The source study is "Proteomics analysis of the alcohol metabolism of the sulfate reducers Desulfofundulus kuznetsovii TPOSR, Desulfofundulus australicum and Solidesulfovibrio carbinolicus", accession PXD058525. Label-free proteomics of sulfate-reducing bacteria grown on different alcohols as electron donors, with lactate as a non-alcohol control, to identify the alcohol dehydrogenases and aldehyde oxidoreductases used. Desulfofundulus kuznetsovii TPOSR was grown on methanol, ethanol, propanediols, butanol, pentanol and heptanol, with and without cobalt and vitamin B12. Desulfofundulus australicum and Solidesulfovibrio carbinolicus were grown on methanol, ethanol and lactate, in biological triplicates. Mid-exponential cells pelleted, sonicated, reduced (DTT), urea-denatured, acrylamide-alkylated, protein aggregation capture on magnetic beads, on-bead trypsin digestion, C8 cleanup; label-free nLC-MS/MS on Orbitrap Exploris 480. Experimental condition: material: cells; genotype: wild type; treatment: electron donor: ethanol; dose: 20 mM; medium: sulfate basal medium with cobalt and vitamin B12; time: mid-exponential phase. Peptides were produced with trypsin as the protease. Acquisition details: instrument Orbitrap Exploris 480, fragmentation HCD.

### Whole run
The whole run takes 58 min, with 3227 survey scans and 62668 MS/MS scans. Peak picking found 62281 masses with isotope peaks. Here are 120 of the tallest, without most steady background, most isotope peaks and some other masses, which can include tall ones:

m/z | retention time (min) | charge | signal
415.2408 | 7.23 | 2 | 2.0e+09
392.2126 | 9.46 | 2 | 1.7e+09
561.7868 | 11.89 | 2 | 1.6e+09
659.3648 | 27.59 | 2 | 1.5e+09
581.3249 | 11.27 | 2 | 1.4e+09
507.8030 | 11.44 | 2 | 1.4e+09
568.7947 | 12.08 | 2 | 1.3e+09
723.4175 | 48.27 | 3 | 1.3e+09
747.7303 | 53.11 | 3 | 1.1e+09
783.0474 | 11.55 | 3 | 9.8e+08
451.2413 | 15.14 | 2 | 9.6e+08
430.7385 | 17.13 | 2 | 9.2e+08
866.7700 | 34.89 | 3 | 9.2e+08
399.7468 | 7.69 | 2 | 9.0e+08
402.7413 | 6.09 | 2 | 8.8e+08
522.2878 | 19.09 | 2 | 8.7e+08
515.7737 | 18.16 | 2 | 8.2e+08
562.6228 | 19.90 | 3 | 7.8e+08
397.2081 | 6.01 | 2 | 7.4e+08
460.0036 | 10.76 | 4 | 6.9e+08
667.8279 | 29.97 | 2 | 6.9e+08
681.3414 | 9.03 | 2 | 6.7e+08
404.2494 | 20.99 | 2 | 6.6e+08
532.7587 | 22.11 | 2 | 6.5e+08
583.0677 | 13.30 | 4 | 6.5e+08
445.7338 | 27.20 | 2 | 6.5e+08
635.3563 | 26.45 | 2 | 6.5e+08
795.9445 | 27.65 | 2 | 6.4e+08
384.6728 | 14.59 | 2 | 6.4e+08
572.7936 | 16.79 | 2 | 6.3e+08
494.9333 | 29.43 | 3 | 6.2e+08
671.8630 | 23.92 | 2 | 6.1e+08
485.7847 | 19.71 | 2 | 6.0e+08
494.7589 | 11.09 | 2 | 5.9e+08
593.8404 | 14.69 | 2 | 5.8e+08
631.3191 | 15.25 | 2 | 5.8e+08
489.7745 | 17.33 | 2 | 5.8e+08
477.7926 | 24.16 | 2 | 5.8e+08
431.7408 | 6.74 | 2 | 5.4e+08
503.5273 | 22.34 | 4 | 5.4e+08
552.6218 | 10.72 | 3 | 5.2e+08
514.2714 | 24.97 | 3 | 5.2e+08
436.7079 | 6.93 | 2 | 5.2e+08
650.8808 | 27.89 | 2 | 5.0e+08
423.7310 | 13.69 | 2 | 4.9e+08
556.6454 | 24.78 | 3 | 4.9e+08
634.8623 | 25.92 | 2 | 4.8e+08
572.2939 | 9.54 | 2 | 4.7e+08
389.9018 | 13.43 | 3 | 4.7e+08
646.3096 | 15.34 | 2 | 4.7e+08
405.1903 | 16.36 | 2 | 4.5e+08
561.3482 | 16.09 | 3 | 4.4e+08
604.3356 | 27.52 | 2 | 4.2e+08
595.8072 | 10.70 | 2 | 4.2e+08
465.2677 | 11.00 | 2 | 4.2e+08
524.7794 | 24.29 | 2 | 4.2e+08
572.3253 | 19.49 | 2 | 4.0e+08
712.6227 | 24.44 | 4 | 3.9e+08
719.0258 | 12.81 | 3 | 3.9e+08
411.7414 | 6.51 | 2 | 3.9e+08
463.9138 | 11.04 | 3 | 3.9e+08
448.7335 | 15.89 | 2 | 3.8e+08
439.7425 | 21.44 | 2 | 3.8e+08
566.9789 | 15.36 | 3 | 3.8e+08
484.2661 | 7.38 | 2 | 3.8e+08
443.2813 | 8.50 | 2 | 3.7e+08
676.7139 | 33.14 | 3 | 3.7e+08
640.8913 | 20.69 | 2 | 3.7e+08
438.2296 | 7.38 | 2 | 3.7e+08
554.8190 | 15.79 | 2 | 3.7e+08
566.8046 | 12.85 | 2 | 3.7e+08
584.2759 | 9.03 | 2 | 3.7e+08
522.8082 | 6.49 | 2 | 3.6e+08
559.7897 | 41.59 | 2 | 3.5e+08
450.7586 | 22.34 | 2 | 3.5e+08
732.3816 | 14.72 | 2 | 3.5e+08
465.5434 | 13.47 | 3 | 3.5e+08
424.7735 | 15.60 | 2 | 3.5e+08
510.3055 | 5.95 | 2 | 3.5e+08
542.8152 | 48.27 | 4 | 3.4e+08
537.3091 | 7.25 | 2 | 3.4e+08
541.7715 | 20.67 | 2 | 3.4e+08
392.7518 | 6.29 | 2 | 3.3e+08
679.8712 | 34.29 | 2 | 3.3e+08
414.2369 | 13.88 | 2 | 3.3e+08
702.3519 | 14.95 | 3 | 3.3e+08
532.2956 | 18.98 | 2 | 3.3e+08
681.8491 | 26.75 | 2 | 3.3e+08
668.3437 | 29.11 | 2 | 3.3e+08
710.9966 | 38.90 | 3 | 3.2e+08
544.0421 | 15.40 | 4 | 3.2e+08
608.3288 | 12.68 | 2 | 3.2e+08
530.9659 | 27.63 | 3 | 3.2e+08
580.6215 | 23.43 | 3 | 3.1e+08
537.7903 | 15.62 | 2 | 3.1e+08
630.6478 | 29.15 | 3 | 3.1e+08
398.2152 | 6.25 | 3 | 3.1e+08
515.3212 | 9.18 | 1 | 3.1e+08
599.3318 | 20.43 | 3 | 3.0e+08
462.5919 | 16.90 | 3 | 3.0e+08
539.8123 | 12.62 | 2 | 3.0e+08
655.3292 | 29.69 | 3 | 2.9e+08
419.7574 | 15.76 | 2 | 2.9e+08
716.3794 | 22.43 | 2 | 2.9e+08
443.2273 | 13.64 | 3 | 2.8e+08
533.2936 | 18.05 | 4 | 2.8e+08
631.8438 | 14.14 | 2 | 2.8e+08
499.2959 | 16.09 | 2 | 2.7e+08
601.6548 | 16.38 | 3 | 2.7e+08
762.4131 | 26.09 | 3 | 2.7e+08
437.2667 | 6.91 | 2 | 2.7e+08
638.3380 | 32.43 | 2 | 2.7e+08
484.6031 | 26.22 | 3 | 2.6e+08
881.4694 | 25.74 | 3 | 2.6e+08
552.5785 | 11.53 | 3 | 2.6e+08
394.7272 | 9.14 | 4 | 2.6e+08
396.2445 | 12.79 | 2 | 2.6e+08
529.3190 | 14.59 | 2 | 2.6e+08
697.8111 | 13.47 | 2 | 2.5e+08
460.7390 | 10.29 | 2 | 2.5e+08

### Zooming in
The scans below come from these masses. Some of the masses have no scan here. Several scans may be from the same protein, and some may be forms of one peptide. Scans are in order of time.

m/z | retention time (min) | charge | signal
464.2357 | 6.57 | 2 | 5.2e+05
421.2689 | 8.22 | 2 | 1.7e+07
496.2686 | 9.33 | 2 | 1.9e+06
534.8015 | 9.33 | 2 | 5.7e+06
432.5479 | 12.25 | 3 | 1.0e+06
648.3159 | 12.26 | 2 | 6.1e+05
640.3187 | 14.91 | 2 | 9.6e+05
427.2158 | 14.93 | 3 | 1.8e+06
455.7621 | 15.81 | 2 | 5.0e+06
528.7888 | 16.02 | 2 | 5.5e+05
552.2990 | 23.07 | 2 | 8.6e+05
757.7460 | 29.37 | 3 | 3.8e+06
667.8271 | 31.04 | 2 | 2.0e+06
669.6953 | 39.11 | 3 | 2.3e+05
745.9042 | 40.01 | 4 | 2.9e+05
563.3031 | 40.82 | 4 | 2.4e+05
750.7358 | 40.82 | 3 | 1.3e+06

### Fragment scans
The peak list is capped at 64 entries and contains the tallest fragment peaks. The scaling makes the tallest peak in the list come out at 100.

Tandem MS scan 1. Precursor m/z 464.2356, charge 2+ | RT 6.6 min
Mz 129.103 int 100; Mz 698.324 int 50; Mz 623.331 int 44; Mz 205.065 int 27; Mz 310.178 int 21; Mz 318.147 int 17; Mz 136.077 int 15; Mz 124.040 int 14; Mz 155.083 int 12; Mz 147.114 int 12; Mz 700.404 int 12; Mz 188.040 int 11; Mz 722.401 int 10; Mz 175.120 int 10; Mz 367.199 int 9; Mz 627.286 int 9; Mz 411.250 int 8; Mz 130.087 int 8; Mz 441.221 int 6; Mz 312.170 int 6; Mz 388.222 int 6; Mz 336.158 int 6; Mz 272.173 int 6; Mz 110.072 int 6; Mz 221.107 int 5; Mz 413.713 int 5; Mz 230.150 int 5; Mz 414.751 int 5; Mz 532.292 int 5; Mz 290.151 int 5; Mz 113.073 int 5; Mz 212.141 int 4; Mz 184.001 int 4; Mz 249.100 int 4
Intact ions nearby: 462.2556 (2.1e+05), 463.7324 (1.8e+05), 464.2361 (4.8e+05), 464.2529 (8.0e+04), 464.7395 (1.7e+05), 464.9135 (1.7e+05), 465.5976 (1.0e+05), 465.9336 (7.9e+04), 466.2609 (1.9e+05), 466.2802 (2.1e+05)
Fragment matches:
  147.11 y1
  310.18 y2
  441.22 y3
  627.29 y5
  698.32 y6
  413.71 y7 2+
  230.15 b2
  129.10 y1-H2O
  130.09 y1-NH3
  212.14 b2-H2O
  136.08 imm. Y
Proposed sequence: TKAADMYK (0.98)
From: FAD-binding oxidoreductase (C3Y92_05360, A0A4P6HLB4, Solidesulfovibrio carbinolicus)

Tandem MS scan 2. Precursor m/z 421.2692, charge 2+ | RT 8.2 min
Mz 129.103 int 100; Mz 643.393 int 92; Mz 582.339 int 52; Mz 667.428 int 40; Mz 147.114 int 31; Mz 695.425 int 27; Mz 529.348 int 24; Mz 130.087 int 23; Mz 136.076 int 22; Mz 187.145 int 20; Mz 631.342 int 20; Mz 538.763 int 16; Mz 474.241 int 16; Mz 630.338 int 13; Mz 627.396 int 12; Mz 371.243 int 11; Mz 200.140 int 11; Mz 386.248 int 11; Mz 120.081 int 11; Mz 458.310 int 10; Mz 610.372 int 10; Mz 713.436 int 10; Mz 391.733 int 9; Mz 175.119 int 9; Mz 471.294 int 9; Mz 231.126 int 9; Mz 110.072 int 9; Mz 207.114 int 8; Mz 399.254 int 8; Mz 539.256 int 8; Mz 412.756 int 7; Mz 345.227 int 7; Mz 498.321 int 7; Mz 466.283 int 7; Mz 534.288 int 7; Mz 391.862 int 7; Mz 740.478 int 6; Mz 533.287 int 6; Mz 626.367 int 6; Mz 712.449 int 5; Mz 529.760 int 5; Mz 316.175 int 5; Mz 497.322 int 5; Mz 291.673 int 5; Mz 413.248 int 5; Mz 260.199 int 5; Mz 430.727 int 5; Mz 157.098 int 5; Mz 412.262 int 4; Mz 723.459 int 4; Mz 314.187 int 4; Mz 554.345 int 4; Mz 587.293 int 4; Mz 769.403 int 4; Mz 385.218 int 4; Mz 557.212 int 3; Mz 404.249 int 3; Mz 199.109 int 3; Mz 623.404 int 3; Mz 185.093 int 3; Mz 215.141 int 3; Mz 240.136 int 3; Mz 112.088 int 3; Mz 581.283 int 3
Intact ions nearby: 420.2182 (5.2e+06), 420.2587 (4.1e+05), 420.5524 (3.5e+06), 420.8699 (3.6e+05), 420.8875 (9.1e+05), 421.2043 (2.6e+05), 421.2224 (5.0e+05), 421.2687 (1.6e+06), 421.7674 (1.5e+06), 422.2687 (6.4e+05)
Fragment matches:
  147.11 y1
  260.20 y2
  471.29 y4
  627.40 y5
  740.48 y6
  215.14 b2
  371.24 b3
  582.34 b5
  291.67 b5 2+
  695.43 b6
  129.10 y1-H2O
  130.09 y1-NH3
  610.37 y5-NH3
  723.46 y6-NH3
  187.15 a2
  554.35 a5
  667.43 a6
  412.26 p-H2O 2+
  412.76 p-NH3 2+
  112.09 imm. R-NH3
Proposed sequence: TLRPNLK (0.95)
From: FAD-binding oxidoreductase (C3Y92_05360, A0A4P6HLB4, Solidesulfovibrio carbinolicus)

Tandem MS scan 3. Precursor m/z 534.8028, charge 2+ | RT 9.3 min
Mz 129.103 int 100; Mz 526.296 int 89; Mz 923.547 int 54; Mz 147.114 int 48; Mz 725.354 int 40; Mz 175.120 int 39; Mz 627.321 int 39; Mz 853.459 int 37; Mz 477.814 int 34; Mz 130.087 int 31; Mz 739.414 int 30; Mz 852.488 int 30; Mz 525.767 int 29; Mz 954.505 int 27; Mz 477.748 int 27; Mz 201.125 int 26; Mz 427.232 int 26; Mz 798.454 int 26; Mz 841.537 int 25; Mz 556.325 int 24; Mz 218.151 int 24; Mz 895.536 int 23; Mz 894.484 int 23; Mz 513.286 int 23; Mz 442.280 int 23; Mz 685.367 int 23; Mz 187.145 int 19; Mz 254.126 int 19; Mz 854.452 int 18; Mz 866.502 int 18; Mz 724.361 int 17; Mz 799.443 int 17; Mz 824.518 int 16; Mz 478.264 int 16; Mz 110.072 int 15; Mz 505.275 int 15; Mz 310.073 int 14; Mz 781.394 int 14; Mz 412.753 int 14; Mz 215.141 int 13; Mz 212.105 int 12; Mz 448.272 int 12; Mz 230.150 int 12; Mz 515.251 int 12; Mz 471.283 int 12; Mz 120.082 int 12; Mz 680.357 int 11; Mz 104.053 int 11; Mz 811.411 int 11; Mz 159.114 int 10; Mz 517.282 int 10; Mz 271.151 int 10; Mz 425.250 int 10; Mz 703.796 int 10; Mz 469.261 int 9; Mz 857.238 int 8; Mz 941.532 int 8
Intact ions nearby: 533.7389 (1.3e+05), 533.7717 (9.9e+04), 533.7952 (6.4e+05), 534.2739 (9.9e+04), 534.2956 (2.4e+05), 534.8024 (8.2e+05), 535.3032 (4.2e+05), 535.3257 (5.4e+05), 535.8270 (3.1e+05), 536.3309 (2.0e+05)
Fragment matches:
  175.12 y1
  442.28 y4
  556.33 y5
  685.37 y6
  798.45 y7
  271.15 b2
  513.29 b4
  627.32 b5
  724.36 b6
  781.39 b7
  894.48 b8
  425.25 y4-NH3
  469.26 y8-NH3 2+
  254.13 b2-NH3
Proposed sequence: NRIENPGLR (0.99)
From: FAD-binding oxidoreductase (C3Y92_05360, A0A4P6HLB4, Solidesulfovibrio carbinolicus)

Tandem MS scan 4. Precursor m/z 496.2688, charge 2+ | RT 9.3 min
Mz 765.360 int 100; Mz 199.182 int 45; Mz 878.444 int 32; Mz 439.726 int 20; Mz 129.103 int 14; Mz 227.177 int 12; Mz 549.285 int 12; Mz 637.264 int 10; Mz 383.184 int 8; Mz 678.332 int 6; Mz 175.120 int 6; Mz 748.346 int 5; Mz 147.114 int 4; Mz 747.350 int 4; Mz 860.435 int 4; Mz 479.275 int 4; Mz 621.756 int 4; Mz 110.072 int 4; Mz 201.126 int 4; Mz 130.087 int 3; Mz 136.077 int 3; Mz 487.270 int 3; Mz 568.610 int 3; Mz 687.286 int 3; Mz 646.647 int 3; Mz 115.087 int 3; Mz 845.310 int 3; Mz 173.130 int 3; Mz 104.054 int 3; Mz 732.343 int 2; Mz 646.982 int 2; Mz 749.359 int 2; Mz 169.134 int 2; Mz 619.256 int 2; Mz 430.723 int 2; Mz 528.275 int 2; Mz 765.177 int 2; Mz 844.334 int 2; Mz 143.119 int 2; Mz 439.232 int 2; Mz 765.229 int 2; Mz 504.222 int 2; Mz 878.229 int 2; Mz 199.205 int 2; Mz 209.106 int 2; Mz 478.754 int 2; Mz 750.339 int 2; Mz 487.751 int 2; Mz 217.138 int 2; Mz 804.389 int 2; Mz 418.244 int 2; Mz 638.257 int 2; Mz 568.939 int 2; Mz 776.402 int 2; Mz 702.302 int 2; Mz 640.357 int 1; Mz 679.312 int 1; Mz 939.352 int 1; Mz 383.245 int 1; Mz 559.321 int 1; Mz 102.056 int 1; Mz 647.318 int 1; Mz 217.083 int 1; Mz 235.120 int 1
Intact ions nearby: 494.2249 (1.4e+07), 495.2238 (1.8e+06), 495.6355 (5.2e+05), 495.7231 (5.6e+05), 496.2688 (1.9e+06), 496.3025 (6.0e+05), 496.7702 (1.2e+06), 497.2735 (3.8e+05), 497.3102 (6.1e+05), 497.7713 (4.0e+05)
Fragment matches:
  147.11 y1
  418.24 y3
  549.29 y4
  678.33 y5
  765.36 y6
  383.18 y6 2+
  878.44 y7
  439.73 y7 2+
  227.18 b2
  129.10 y1-H2O
  130.09 y1-NH3
  747.35 y6-H2O
  860.44 y7-H2O
  430.72 y7-H2O 2+
  199.18 a2
  487.75 p-NH3 2+
  173.13 int LS-CO
  201.13 int LS
  217.08 int SE
  102.06 imm. E
  104.05 imm. M
Proposed sequence: ILSEMRDK (0.98)
From: FAD-binding oxidoreductase (C3Y92_05360, A0A4P6HLB4, Solidesulfovibrio carbinolicus)

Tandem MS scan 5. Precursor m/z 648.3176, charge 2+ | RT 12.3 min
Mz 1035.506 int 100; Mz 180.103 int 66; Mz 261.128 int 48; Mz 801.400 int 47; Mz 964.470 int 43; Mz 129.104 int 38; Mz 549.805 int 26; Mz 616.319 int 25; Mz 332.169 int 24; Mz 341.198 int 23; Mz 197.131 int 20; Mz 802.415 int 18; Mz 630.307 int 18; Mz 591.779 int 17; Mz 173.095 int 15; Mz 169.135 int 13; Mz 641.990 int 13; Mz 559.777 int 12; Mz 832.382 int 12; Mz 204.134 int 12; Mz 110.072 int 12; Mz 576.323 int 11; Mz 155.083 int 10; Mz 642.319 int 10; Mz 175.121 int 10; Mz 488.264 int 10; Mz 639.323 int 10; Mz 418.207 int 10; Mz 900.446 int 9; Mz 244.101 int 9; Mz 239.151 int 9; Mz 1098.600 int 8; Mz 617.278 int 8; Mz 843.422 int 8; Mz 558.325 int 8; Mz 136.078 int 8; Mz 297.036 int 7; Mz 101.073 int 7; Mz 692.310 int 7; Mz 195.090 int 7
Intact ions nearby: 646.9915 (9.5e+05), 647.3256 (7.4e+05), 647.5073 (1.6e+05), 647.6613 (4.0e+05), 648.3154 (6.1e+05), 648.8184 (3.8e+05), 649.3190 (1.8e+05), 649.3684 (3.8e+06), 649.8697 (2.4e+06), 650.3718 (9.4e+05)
Fragment matches:
  204.13 y2
  341.20 y3
  488.26 y4
  616.32 y5
  801.40 y7
  964.47 y8
  1035.51 y9
  591.78 y10 2+
  261.13 b2
  332.17 b3
  129.10 y1-H2O
  559.78 y10-CH4SO 2+
  197.13 b2-CH4SO
  195.09 int HG
  101.07 imm. Q
  110.07 imm. H
  136.08 imm. Y
Proposed sequence: LM(ox)AYGQQFHGK (0.99)
From: FAD-binding oxidoreductase (C3Y92_05360, A0A4P6HLB4, Solidesulfovibrio carbinolicus)

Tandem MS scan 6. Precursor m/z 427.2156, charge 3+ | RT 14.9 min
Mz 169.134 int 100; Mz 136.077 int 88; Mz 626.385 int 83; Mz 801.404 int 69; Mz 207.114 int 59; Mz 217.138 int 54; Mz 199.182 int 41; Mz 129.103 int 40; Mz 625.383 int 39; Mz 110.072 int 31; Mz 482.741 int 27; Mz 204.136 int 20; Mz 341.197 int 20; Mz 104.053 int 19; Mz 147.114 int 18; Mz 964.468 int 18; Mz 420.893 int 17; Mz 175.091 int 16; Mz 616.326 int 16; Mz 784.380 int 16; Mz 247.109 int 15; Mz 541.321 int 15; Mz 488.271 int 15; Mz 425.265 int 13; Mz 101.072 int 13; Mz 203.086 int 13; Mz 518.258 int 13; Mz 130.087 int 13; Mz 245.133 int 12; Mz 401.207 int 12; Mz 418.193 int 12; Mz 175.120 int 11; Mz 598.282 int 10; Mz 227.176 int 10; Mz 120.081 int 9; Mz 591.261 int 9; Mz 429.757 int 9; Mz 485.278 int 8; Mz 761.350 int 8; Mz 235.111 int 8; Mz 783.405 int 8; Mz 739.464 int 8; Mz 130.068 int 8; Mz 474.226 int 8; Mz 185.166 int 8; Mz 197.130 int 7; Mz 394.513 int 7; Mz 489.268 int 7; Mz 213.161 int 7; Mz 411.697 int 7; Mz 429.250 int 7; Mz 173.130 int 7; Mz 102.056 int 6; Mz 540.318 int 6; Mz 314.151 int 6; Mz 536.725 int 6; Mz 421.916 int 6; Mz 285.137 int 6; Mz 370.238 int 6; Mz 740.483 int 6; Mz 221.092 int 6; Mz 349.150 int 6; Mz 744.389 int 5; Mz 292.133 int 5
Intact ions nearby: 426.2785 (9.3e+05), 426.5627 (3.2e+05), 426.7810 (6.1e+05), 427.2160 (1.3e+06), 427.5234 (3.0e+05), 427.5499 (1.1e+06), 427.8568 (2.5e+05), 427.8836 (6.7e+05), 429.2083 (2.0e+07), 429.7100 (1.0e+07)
Compared with scan 5, the neutral mass is about 16.00 Da lighter. Shared peaks include that scan's y2, y3, y4, y5, y7 and y8. Moved by the same mass: scan 5's b2 to 245.13.
Fragment matches:
  147.11 y1
  204.14 y2
  341.20 y3
  488.27 y4
  616.33 y5
  744.39 y6
  801.40 y7
  401.21 y7 2+
  964.47 y8
  482.74 y8 2+
  518.26 y9 2+
  245.13 b2
  129.10 y1-H2O
  130.09 y1-NH3
  784.38 y7-NH3
  474.23 y8-NH3 2+
  217.14 a2
  175.09 int MA-CO
  203.09 int MA
  207.11 int AY-CO
  221.09 int YG
  235.11 int AY
  285.14 int FH
  292.13 int AYG
  314.15 int GQQ
  101.07 imm. Q
  104.05 imm. M
  110.07 imm. H
  120.08 imm. F
  136.08 imm. Y
Proposed sequence: LMAYGQQFHGK (0.99)
From: FAD-binding oxidoreductase (C3Y92_05360, A0A4P6HLB4, Solidesulfovibrio carbinolicus)

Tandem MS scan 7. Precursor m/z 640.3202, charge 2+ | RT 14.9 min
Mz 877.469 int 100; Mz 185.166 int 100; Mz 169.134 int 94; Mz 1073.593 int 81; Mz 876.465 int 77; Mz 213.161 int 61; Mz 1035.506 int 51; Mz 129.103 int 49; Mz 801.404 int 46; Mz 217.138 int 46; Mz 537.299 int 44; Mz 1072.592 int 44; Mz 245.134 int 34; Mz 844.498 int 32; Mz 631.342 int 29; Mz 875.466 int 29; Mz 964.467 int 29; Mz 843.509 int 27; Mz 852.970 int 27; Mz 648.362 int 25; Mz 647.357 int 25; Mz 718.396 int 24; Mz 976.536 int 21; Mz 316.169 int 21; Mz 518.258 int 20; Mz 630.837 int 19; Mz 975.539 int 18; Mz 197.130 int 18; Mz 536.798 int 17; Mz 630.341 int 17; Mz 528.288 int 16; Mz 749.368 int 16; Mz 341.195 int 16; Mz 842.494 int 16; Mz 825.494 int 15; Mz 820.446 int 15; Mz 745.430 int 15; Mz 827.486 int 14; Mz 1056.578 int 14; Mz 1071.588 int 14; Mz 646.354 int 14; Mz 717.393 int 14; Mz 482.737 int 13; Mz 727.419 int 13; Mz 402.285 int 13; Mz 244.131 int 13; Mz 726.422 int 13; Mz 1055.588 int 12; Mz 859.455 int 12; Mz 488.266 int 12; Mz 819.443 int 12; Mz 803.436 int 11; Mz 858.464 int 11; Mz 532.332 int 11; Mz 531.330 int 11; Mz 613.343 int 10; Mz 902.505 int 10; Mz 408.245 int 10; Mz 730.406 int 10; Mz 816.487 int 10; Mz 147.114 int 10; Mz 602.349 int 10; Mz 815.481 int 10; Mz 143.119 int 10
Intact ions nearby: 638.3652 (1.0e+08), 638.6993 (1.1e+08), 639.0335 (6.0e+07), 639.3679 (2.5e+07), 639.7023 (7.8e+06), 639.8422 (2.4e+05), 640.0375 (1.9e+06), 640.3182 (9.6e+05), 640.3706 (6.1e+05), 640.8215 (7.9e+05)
Same neutral mass as scan 6, at another charge and at about the same time. Recurring here: that scan's b2, y1, y3, y4, y7, y8, y8 2+ and y9 2+.
Fragment matches:
  147.11 y1
  341.20 y3
  488.27 y4
  801.40 y7
  964.47 y8
  482.74 y8 2+
  1035.51 y9
  518.26 y9 2+
  245.13 b2
  316.17 b3
  129.10 y1-H2O
  217.14 a2
Proposed sequence: LMAYGQQFHGK (0.99)
From: FAD-binding oxidoreductase (C3Y92_05360, A0A4P6HLB4, Solidesulfovibrio carbinolicus)

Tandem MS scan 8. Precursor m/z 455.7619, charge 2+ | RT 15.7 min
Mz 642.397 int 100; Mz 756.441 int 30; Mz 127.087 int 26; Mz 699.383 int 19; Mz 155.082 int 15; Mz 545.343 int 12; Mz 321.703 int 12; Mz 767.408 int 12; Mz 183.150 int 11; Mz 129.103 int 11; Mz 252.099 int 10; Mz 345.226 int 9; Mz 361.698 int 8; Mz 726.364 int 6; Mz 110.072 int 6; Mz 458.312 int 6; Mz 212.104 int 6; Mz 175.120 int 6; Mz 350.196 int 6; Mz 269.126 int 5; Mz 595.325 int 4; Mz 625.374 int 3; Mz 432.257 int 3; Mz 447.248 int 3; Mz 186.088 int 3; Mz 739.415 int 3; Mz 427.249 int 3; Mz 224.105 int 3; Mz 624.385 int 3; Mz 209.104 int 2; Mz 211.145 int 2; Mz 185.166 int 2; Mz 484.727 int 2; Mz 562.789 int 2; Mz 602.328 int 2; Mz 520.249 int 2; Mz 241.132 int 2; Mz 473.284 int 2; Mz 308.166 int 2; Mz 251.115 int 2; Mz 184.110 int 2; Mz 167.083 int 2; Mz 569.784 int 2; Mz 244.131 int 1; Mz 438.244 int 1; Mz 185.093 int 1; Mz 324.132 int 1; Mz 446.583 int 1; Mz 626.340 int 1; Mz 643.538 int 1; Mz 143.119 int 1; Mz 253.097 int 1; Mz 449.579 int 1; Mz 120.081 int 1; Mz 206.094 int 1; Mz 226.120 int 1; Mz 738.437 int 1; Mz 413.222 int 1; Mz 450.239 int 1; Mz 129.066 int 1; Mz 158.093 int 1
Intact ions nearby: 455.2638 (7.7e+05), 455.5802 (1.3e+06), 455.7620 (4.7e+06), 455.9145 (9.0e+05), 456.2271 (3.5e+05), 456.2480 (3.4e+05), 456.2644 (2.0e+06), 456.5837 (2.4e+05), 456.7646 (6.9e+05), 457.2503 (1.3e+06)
Fragment matches:
  175.12 y1
  345.23 y3
  458.31 y4
  545.34 y5
  642.40 y6
  321.70 y6 2+
  756.44 y7
  427.25 y8 2+
  155.08 b2
  269.13 b3
  158.09 y1-NH3
  624.39 y6-H2O
  625.37 y6-NH3
  738.44 y7-H2O
  739.42 y7-NH3
  251.12 b3-H2O
  252.10 b3-NH3
  127.09 a2
  241.13 a3
  447.25 p-NH3 2+
  167.08 int PS-H2O
  184.11 int PN-CO
  185.09 int PS
  212.10 int PN
Proposed sequence: GPNPSLGLR (0.99)
From: FAD-binding oxidoreductase (C3Y92_05360, A0A4P6HLB4, Solidesulfovibrio carbinolicus)

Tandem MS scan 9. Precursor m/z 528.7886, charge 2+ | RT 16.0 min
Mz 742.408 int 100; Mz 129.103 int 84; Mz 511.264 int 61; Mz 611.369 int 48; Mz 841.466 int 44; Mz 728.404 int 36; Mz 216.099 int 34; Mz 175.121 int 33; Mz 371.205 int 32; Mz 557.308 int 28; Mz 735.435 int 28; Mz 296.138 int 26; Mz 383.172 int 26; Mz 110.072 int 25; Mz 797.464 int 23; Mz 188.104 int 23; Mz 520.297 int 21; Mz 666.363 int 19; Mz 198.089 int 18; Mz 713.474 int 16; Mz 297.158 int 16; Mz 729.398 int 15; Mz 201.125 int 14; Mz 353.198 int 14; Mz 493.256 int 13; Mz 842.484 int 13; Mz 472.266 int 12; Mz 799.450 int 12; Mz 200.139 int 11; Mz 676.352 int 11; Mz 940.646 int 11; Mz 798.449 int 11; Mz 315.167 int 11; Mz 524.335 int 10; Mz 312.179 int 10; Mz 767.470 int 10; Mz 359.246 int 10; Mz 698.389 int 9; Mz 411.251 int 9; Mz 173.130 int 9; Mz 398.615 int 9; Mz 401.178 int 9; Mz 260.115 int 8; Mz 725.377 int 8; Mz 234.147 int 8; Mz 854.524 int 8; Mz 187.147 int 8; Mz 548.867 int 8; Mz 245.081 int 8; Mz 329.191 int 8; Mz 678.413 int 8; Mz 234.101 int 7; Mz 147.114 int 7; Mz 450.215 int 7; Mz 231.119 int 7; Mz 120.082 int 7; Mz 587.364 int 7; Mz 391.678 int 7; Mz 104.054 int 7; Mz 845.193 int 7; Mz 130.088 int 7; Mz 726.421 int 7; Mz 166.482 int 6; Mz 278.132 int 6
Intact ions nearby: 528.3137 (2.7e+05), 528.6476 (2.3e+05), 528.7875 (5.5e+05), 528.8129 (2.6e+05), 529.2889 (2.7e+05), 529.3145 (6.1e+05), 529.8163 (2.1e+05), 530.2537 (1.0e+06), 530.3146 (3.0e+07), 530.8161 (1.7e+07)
Fragment matches:
  175.12 y1
  312.18 y2
  411.25 y3
  524.34 y4
  611.37 y5
  742.41 y6
  841.47 y7
  216.10 b2
  315.17 b3
  725.38 y6-NH3
  198.09 b2-H2O
  297.16 b3-H2O
  188.10 a2
  104.05 imm. M
  110.07 imm. H
Proposed sequence: NTVMSIVHR (0.99)
From: DNA resolvase (C3Y92_20120, A0A4V0YRF2, Solidesulfovibrio carbinolicus)

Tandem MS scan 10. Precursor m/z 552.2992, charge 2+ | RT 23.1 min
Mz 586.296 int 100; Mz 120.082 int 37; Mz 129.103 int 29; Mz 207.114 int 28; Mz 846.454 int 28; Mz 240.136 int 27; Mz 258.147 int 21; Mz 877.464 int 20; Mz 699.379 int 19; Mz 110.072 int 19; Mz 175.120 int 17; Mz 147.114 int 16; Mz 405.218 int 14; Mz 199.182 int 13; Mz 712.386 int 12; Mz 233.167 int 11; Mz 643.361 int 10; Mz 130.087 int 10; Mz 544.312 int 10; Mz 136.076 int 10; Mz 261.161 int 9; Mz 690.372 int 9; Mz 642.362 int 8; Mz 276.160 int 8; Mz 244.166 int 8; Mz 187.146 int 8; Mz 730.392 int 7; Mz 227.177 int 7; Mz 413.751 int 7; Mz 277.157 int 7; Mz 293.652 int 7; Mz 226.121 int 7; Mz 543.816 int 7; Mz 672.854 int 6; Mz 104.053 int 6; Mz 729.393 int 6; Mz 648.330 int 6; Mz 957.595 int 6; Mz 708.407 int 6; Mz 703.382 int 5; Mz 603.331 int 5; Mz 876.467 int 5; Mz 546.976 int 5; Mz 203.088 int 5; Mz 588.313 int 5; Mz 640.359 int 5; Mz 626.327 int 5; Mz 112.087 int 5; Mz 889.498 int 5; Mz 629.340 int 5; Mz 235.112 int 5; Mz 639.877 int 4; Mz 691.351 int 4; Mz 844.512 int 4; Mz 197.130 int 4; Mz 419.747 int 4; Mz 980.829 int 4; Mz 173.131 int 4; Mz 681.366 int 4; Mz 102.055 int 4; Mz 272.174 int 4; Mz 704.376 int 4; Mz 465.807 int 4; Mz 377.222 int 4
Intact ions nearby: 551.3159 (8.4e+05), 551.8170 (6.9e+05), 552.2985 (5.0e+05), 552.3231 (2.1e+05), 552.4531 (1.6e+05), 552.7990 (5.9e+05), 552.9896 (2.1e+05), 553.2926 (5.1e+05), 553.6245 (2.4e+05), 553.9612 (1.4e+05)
Fragment matches:
  175.12 y1
  586.30 y5
  293.65 y5 2+
  699.38 y6
  846.45 y7
  258.15 b3
  405.22 b4
  681.37 y6-H2O
  240.14 b3-H2O
  377.22 a4
  102.06 imm. E
  112.09 imm. R-NH3
  120.08 imm. F
Proposed sequence: GSIFIPQEGR (0.90)
From: FAD-binding oxidoreductase (C3Y92_05360, A0A4P6HLB4, Solidesulfovibrio carbinolicus)

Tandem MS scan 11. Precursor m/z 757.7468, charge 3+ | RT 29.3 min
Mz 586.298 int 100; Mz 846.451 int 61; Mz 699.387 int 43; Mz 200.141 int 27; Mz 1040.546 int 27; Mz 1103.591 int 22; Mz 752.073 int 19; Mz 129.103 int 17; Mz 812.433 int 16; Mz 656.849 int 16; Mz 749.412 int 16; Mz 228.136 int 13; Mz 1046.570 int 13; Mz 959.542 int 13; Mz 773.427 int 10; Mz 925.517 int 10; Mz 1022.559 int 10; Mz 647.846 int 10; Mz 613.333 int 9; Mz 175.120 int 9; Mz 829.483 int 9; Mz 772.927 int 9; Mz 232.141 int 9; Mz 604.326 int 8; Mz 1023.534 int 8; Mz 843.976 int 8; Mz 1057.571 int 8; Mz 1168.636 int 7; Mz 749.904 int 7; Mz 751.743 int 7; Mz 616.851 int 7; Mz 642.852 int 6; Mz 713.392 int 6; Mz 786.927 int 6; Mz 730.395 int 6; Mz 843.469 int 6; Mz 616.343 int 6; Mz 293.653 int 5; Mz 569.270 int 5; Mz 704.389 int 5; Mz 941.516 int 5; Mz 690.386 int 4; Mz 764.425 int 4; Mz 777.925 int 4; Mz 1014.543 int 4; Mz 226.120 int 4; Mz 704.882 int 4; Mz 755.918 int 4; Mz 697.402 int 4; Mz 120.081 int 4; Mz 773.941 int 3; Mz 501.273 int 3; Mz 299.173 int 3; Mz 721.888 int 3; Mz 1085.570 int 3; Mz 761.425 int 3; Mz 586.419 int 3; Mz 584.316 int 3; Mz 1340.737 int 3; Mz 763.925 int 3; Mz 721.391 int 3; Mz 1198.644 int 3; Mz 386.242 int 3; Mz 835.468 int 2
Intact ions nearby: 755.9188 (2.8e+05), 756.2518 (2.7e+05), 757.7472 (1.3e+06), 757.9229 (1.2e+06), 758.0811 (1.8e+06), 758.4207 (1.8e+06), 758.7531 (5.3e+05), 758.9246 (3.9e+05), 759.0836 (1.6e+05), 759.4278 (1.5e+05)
Against scan 10, this peptide measures about 1167.63 Da heavier. Recurring here: scan 10's y1, y5, y5 2+, y6 and y7.
Fragment matches:
  175.12 y1
  232.14 y2
  586.30 y5
  293.65 y5 2+
  699.39 y6
  846.45 y7
  959.54 y8
  1046.57 y9
  1103.59 y10
  616.34 y11 2+
  730.40 y13 2+
  1022.56 y18 2+
  228.14 b2
  299.17 b3
  584.32 b5
  697.40 b6
  812.43 b7
  925.52 b8
  1040.55 b9
  1168.64 b10
  613.33 b11 2+
  656.85 b12 2+
  713.39 b13 2+
  786.93 b14 2+
  843.47 b15 2+
  569.27 y5-NH3
  941.52 y8-H2O
  1085.57 y10-H2O
  721.39 y13-H2O 2+
  721.89 y13-NH3 2+
  604.33 b11-H2O 2+
  647.85 b12-H2O 2+
  704.39 b13-H2O 2+
  704.88 b13-NH3 2+
  777.93 b14-H2O 2+
  200.14 a2
  751.74 p-H2O 3+
  752.07 p-NH3 3+
  226.12 int PQ
  386.24 int KGSI
  120.08 imm. F
  843.98 b15 2+ 13C
Proposed sequence: NLAERLDLDKGSIFIPQEGR (0.99)
From: FAD-binding oxidoreductase (C3Y92_05360, A0A4P6HLB4, Solidesulfovibrio carbinolicus)

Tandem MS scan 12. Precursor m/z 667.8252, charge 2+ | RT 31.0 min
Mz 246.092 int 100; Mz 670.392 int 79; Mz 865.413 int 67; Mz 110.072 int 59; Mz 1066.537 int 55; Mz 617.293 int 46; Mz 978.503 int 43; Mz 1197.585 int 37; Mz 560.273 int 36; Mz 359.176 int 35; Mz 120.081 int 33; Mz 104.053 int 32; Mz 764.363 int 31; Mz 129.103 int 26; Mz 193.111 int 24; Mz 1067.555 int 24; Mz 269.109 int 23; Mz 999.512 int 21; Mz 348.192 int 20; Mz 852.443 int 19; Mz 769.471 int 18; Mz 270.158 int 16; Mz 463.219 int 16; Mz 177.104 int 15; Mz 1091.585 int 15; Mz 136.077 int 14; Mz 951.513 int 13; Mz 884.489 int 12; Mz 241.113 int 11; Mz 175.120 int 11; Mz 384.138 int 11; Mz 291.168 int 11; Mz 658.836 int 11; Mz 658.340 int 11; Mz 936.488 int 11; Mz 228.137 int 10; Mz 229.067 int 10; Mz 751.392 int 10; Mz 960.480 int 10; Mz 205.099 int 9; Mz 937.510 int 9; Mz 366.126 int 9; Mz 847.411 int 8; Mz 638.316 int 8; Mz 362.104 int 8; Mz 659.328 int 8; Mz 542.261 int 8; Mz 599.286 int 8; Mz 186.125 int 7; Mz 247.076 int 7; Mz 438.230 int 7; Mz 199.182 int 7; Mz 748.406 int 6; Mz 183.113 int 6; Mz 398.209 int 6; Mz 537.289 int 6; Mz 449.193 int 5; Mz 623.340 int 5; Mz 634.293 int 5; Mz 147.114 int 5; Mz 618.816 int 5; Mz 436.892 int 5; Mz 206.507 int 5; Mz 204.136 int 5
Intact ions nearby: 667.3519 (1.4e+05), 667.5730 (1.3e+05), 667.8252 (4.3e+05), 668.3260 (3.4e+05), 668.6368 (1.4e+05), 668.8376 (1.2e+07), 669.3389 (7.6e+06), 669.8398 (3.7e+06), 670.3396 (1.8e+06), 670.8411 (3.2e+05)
Fragment matches:
  175.12 y1
  623.34 y5
  751.39 y6
  852.44 y7
  951.51 y8
  1066.54 y9
  1197.59 y10
  599.29 y10 2+
  269.11 b2
  384.14 b3
  366.13 b3-H2O
  241.11 a2
  104.05 imm. M
  110.07 imm. H
  120.08 imm. F
Proposed sequence: HMDVTQFLMGR (0.99)
From: FAD-binding oxidoreductase (C3Y92_05360, A0A4P6HLB4, Solidesulfovibrio carbinolicus)

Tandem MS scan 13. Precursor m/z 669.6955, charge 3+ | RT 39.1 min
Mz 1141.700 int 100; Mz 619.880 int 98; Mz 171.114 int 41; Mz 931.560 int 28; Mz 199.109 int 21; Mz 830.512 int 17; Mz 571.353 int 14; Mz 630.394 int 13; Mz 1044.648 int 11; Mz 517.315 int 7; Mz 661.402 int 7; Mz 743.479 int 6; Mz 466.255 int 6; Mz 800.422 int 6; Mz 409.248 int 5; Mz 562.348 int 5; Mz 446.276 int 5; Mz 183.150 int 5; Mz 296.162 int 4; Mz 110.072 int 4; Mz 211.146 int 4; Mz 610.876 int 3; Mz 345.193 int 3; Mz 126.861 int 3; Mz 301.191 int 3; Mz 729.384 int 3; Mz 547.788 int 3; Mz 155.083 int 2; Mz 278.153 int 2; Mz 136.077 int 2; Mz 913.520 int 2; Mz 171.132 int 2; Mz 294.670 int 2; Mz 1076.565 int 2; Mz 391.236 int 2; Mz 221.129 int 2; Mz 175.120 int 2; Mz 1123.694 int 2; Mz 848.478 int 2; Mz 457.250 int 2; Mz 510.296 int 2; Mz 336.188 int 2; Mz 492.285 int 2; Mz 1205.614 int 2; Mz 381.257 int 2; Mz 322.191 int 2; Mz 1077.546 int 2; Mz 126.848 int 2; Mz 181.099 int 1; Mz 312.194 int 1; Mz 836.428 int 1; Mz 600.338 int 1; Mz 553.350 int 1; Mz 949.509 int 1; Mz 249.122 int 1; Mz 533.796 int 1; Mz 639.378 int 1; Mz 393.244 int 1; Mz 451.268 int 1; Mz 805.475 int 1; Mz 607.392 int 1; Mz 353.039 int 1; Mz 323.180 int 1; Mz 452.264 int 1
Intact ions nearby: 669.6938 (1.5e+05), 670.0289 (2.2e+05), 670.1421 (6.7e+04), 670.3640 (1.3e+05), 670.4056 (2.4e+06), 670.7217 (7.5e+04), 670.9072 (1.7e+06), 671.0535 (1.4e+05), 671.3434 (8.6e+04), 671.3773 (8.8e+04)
Fragment matches:
  301.19 y3
  600.34 y6
  729.38 y7
  800.42 y8
  457.25 y9 2+
  1076.57 y10
  1205.61 y11
  451.27 b4
  294.67 b5 2+
  345.19 b6 2+
  466.26 b8 2+
  547.79 b9 2+
  336.19 b6-H2O 2+
  110.07 imm. H
  136.08 imm. Y
Proposed sequence: HTVLHTLEYLAEALDGPK (0.90)
From: FAD-binding oxidoreductase (C3Y92_05360, A0A4P6HLB4, Solidesulfovibrio carbinolicus)
Likely co-fragmented peptide: TPPLTSILAGITR, charge 2, m/z 670.41; its peaks: y1 175.12, b2 199.11, b3 296.16, b4 409.25, y4 446.28, b5 510.30, y5 517.32, y6 630.39, y7 743.48, y8 830.51, y9 931.56, y10 1044.65, y11 1141.70

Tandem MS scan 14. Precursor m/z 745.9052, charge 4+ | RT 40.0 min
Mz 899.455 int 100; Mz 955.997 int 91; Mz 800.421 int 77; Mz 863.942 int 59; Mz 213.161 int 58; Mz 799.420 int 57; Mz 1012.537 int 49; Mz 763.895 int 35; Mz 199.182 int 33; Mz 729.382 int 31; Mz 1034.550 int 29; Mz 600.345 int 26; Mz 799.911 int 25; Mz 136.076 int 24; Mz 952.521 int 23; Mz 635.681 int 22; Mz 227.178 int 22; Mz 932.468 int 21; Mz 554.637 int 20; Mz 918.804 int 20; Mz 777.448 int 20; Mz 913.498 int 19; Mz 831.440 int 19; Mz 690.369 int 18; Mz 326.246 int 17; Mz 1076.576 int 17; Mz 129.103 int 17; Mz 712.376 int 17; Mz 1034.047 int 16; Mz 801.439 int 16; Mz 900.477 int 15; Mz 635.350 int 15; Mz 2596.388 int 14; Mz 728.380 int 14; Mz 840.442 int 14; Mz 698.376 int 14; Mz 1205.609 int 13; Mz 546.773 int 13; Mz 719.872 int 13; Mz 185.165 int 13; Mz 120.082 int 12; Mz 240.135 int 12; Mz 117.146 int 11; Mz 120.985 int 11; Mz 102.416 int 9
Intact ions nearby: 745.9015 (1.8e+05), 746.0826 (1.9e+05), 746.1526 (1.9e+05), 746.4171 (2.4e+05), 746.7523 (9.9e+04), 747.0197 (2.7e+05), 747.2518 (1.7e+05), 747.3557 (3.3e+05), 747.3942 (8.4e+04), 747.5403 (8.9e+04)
Fragment matches:
  600.35 y6
  729.38 y7
  800.42 y8
  913.50 y9
  1076.58 y10
  1205.61 y11
  227.18 b2
  712.38 b12 2+
  831.44 b14 2+
  554.64 b14 3+
  952.52 b16 2+
  635.35 b16 3+
  1034.05 b17 2+
  129.10 y1-H2O
  199.18 a2
  136.08 imm. Y
  635.68 b16 3+ 13C
  1034.55 b17 2+ 13C
Proposed sequence: ILSEMRDKHTVLHTLEYLAEALDGPK isolated at M+1 (0.90)
From: FAD-binding oxidoreductase (C3Y92_05360, A0A4P6HLB4, Solidesulfovibrio carbinolicus)

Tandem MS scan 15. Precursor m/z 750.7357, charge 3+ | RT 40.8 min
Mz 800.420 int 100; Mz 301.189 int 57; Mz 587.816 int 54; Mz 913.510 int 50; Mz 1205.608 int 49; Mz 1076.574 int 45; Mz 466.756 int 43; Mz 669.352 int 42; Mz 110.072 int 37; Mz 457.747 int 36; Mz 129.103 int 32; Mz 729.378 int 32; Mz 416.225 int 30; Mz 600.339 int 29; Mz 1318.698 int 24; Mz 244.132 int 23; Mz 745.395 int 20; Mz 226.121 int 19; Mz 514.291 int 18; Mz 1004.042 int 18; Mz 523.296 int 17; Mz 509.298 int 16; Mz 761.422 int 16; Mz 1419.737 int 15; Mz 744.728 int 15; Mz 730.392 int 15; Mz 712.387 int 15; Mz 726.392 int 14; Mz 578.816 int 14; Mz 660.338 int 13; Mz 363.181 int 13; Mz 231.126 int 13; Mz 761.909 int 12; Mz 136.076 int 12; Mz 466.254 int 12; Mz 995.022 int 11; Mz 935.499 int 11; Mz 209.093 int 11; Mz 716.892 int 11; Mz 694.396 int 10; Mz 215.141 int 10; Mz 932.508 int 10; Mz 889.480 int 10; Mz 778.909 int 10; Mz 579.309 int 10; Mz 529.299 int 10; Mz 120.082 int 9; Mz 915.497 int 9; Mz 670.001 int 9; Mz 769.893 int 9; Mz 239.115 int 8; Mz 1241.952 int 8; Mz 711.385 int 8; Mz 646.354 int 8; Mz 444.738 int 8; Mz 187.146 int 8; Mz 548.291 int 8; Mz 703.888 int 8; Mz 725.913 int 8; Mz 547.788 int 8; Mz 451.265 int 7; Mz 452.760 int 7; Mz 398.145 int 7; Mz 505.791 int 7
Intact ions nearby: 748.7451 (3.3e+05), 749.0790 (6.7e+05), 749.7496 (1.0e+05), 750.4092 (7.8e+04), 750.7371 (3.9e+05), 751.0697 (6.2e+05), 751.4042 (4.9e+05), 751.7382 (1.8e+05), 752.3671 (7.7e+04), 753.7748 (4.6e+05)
Against scan 13, this peptide measures about 243.12 Da heavier. The peaks in common include that scan's y3, y6, y7, y8, y10 and y11. Moved by the same mass, divided by the ion's charge: that scan's b4 to 694.40 (b6 here), b5 2+ to 416.23 (b7 2+ here), b6 2+ to 466.76 (b8 2+ here), b8 2+ to 587.82 (b10 2+ here), b9 2+ to 669.35 (b11 2+ here).
Fragment matches:
  301.19 y3
  529.30 y5
  600.34 y6
  729.38 y7
  800.42 y8
  913.51 y9
  1076.57 y10
  1205.61 y11
  1318.70 y12
  1419.74 y13
  778.91 y14 2+
  935.50 y17 2+
  1004.04 y18 2+
  244.13 b2
  694.40 b6
  416.23 b7 2+
  932.51 b8
  466.76 b8 2+
  523.30 b9 2+
  587.82 b10 2+
  669.35 b11 2+
  761.42 b13 2+
  129.10 y1-H2O
  711.39 y7-H2O
  769.89 y14-H2O 2+
  226.12 b2-H2O
  363.18 b3-H2O
  457.75 b8-H2O 2+
  514.29 b9-H2O 2+
  578.82 b10-H2O 2+
  579.31 b10-NH3 2+
  660.34 b11-H2O 2+
  716.89 b12-H2O 2+
  995.02 b18-H2O 2+
  744.73 p-H2O 3+
  187.15 int TL-CO
  215.14 int TL
  239.12 int HT
  110.07 imm. H
  136.08 imm. Y
Proposed sequence: DKHTVLHTLEYLAEALDGPK (0.99)
From: FAD-binding oxidoreductase (C3Y92_05360, A0A4P6HLB4, Solidesulfovibrio carbinolicus)

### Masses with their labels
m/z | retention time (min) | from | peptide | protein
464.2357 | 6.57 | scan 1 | TKAADMYK | FAD-binding oxidoreductase (A0A4P6HLB4)
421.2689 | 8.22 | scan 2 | TLRPNLK | FAD-binding oxidoreductase (A0A4P6HLB4)
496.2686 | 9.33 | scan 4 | ILSEMRDK | FAD-binding oxidoreductase (A0A4P6HLB4)
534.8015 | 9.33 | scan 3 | NRIENPGLR | FAD-binding oxidoreductase (A0A4P6HLB4)
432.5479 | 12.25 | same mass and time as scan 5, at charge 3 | LM(ox)AYGQQFHGK | FAD-binding oxidoreductase (A0A4P6HLB4)
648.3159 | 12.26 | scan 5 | LM(ox)AYGQQFHGK | FAD-binding oxidoreductase (A0A4P6HLB4)
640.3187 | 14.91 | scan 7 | LMAYGQQFHGK | FAD-binding oxidoreductase (A0A4P6HLB4)
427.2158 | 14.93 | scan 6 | LMAYGQQFHGK | FAD-binding oxidoreductase (A0A4P6HLB4)
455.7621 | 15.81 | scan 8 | GPNPSLGLR | FAD-binding oxidoreductase (A0A4P6HLB4)
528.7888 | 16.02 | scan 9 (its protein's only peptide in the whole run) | NTVMSIVHR | DNA resolvase (A0A4V0YRF2) (rests on one peptide)
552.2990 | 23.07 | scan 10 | GSIFIPQEGR | FAD-binding oxidoreductase (A0A4P6HLB4)
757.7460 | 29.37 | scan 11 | NLAERLDLDKGSIFIPQEGR | FAD-binding oxidoreductase (A0A4P6HLB4)
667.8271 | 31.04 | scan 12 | HMDVTQFLMGR | FAD-binding oxidoreductase (A0A4P6HLB4)
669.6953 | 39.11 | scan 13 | HTVLHTLEYLAEALDGPK | FAD-binding oxidoreductase (A0A4P6HLB4)
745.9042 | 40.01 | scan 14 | ILSEMRDKHTVLHTLEYLAEALDGPK isolated at M+1 | FAD-binding oxidoreductase (A0A4P6HLB4)
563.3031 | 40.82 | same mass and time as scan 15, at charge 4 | DKHTVLHTLEYLAEALDGPK | FAD-binding oxidoreductase (A0A4P6HLB4)
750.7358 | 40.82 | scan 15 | DKHTVLHTLEYLAEALDGPK | FAD-binding oxidoreductase (A0A4P6HLB4)

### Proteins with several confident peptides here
- Scans 1, 2, 3, 4, 5, 6, 7, 8, 10, 11, 12, 13, 14 and 15: 12 peptides of FAD-binding oxidoreductase (C3Y92_05360, A0A4P6HLB4, Solidesulfovibrio carbinolicus). These scans cover residues 849-859, 870-907, 1011-1028, 1056-1063 and 1133-1158 of its 1174 residues.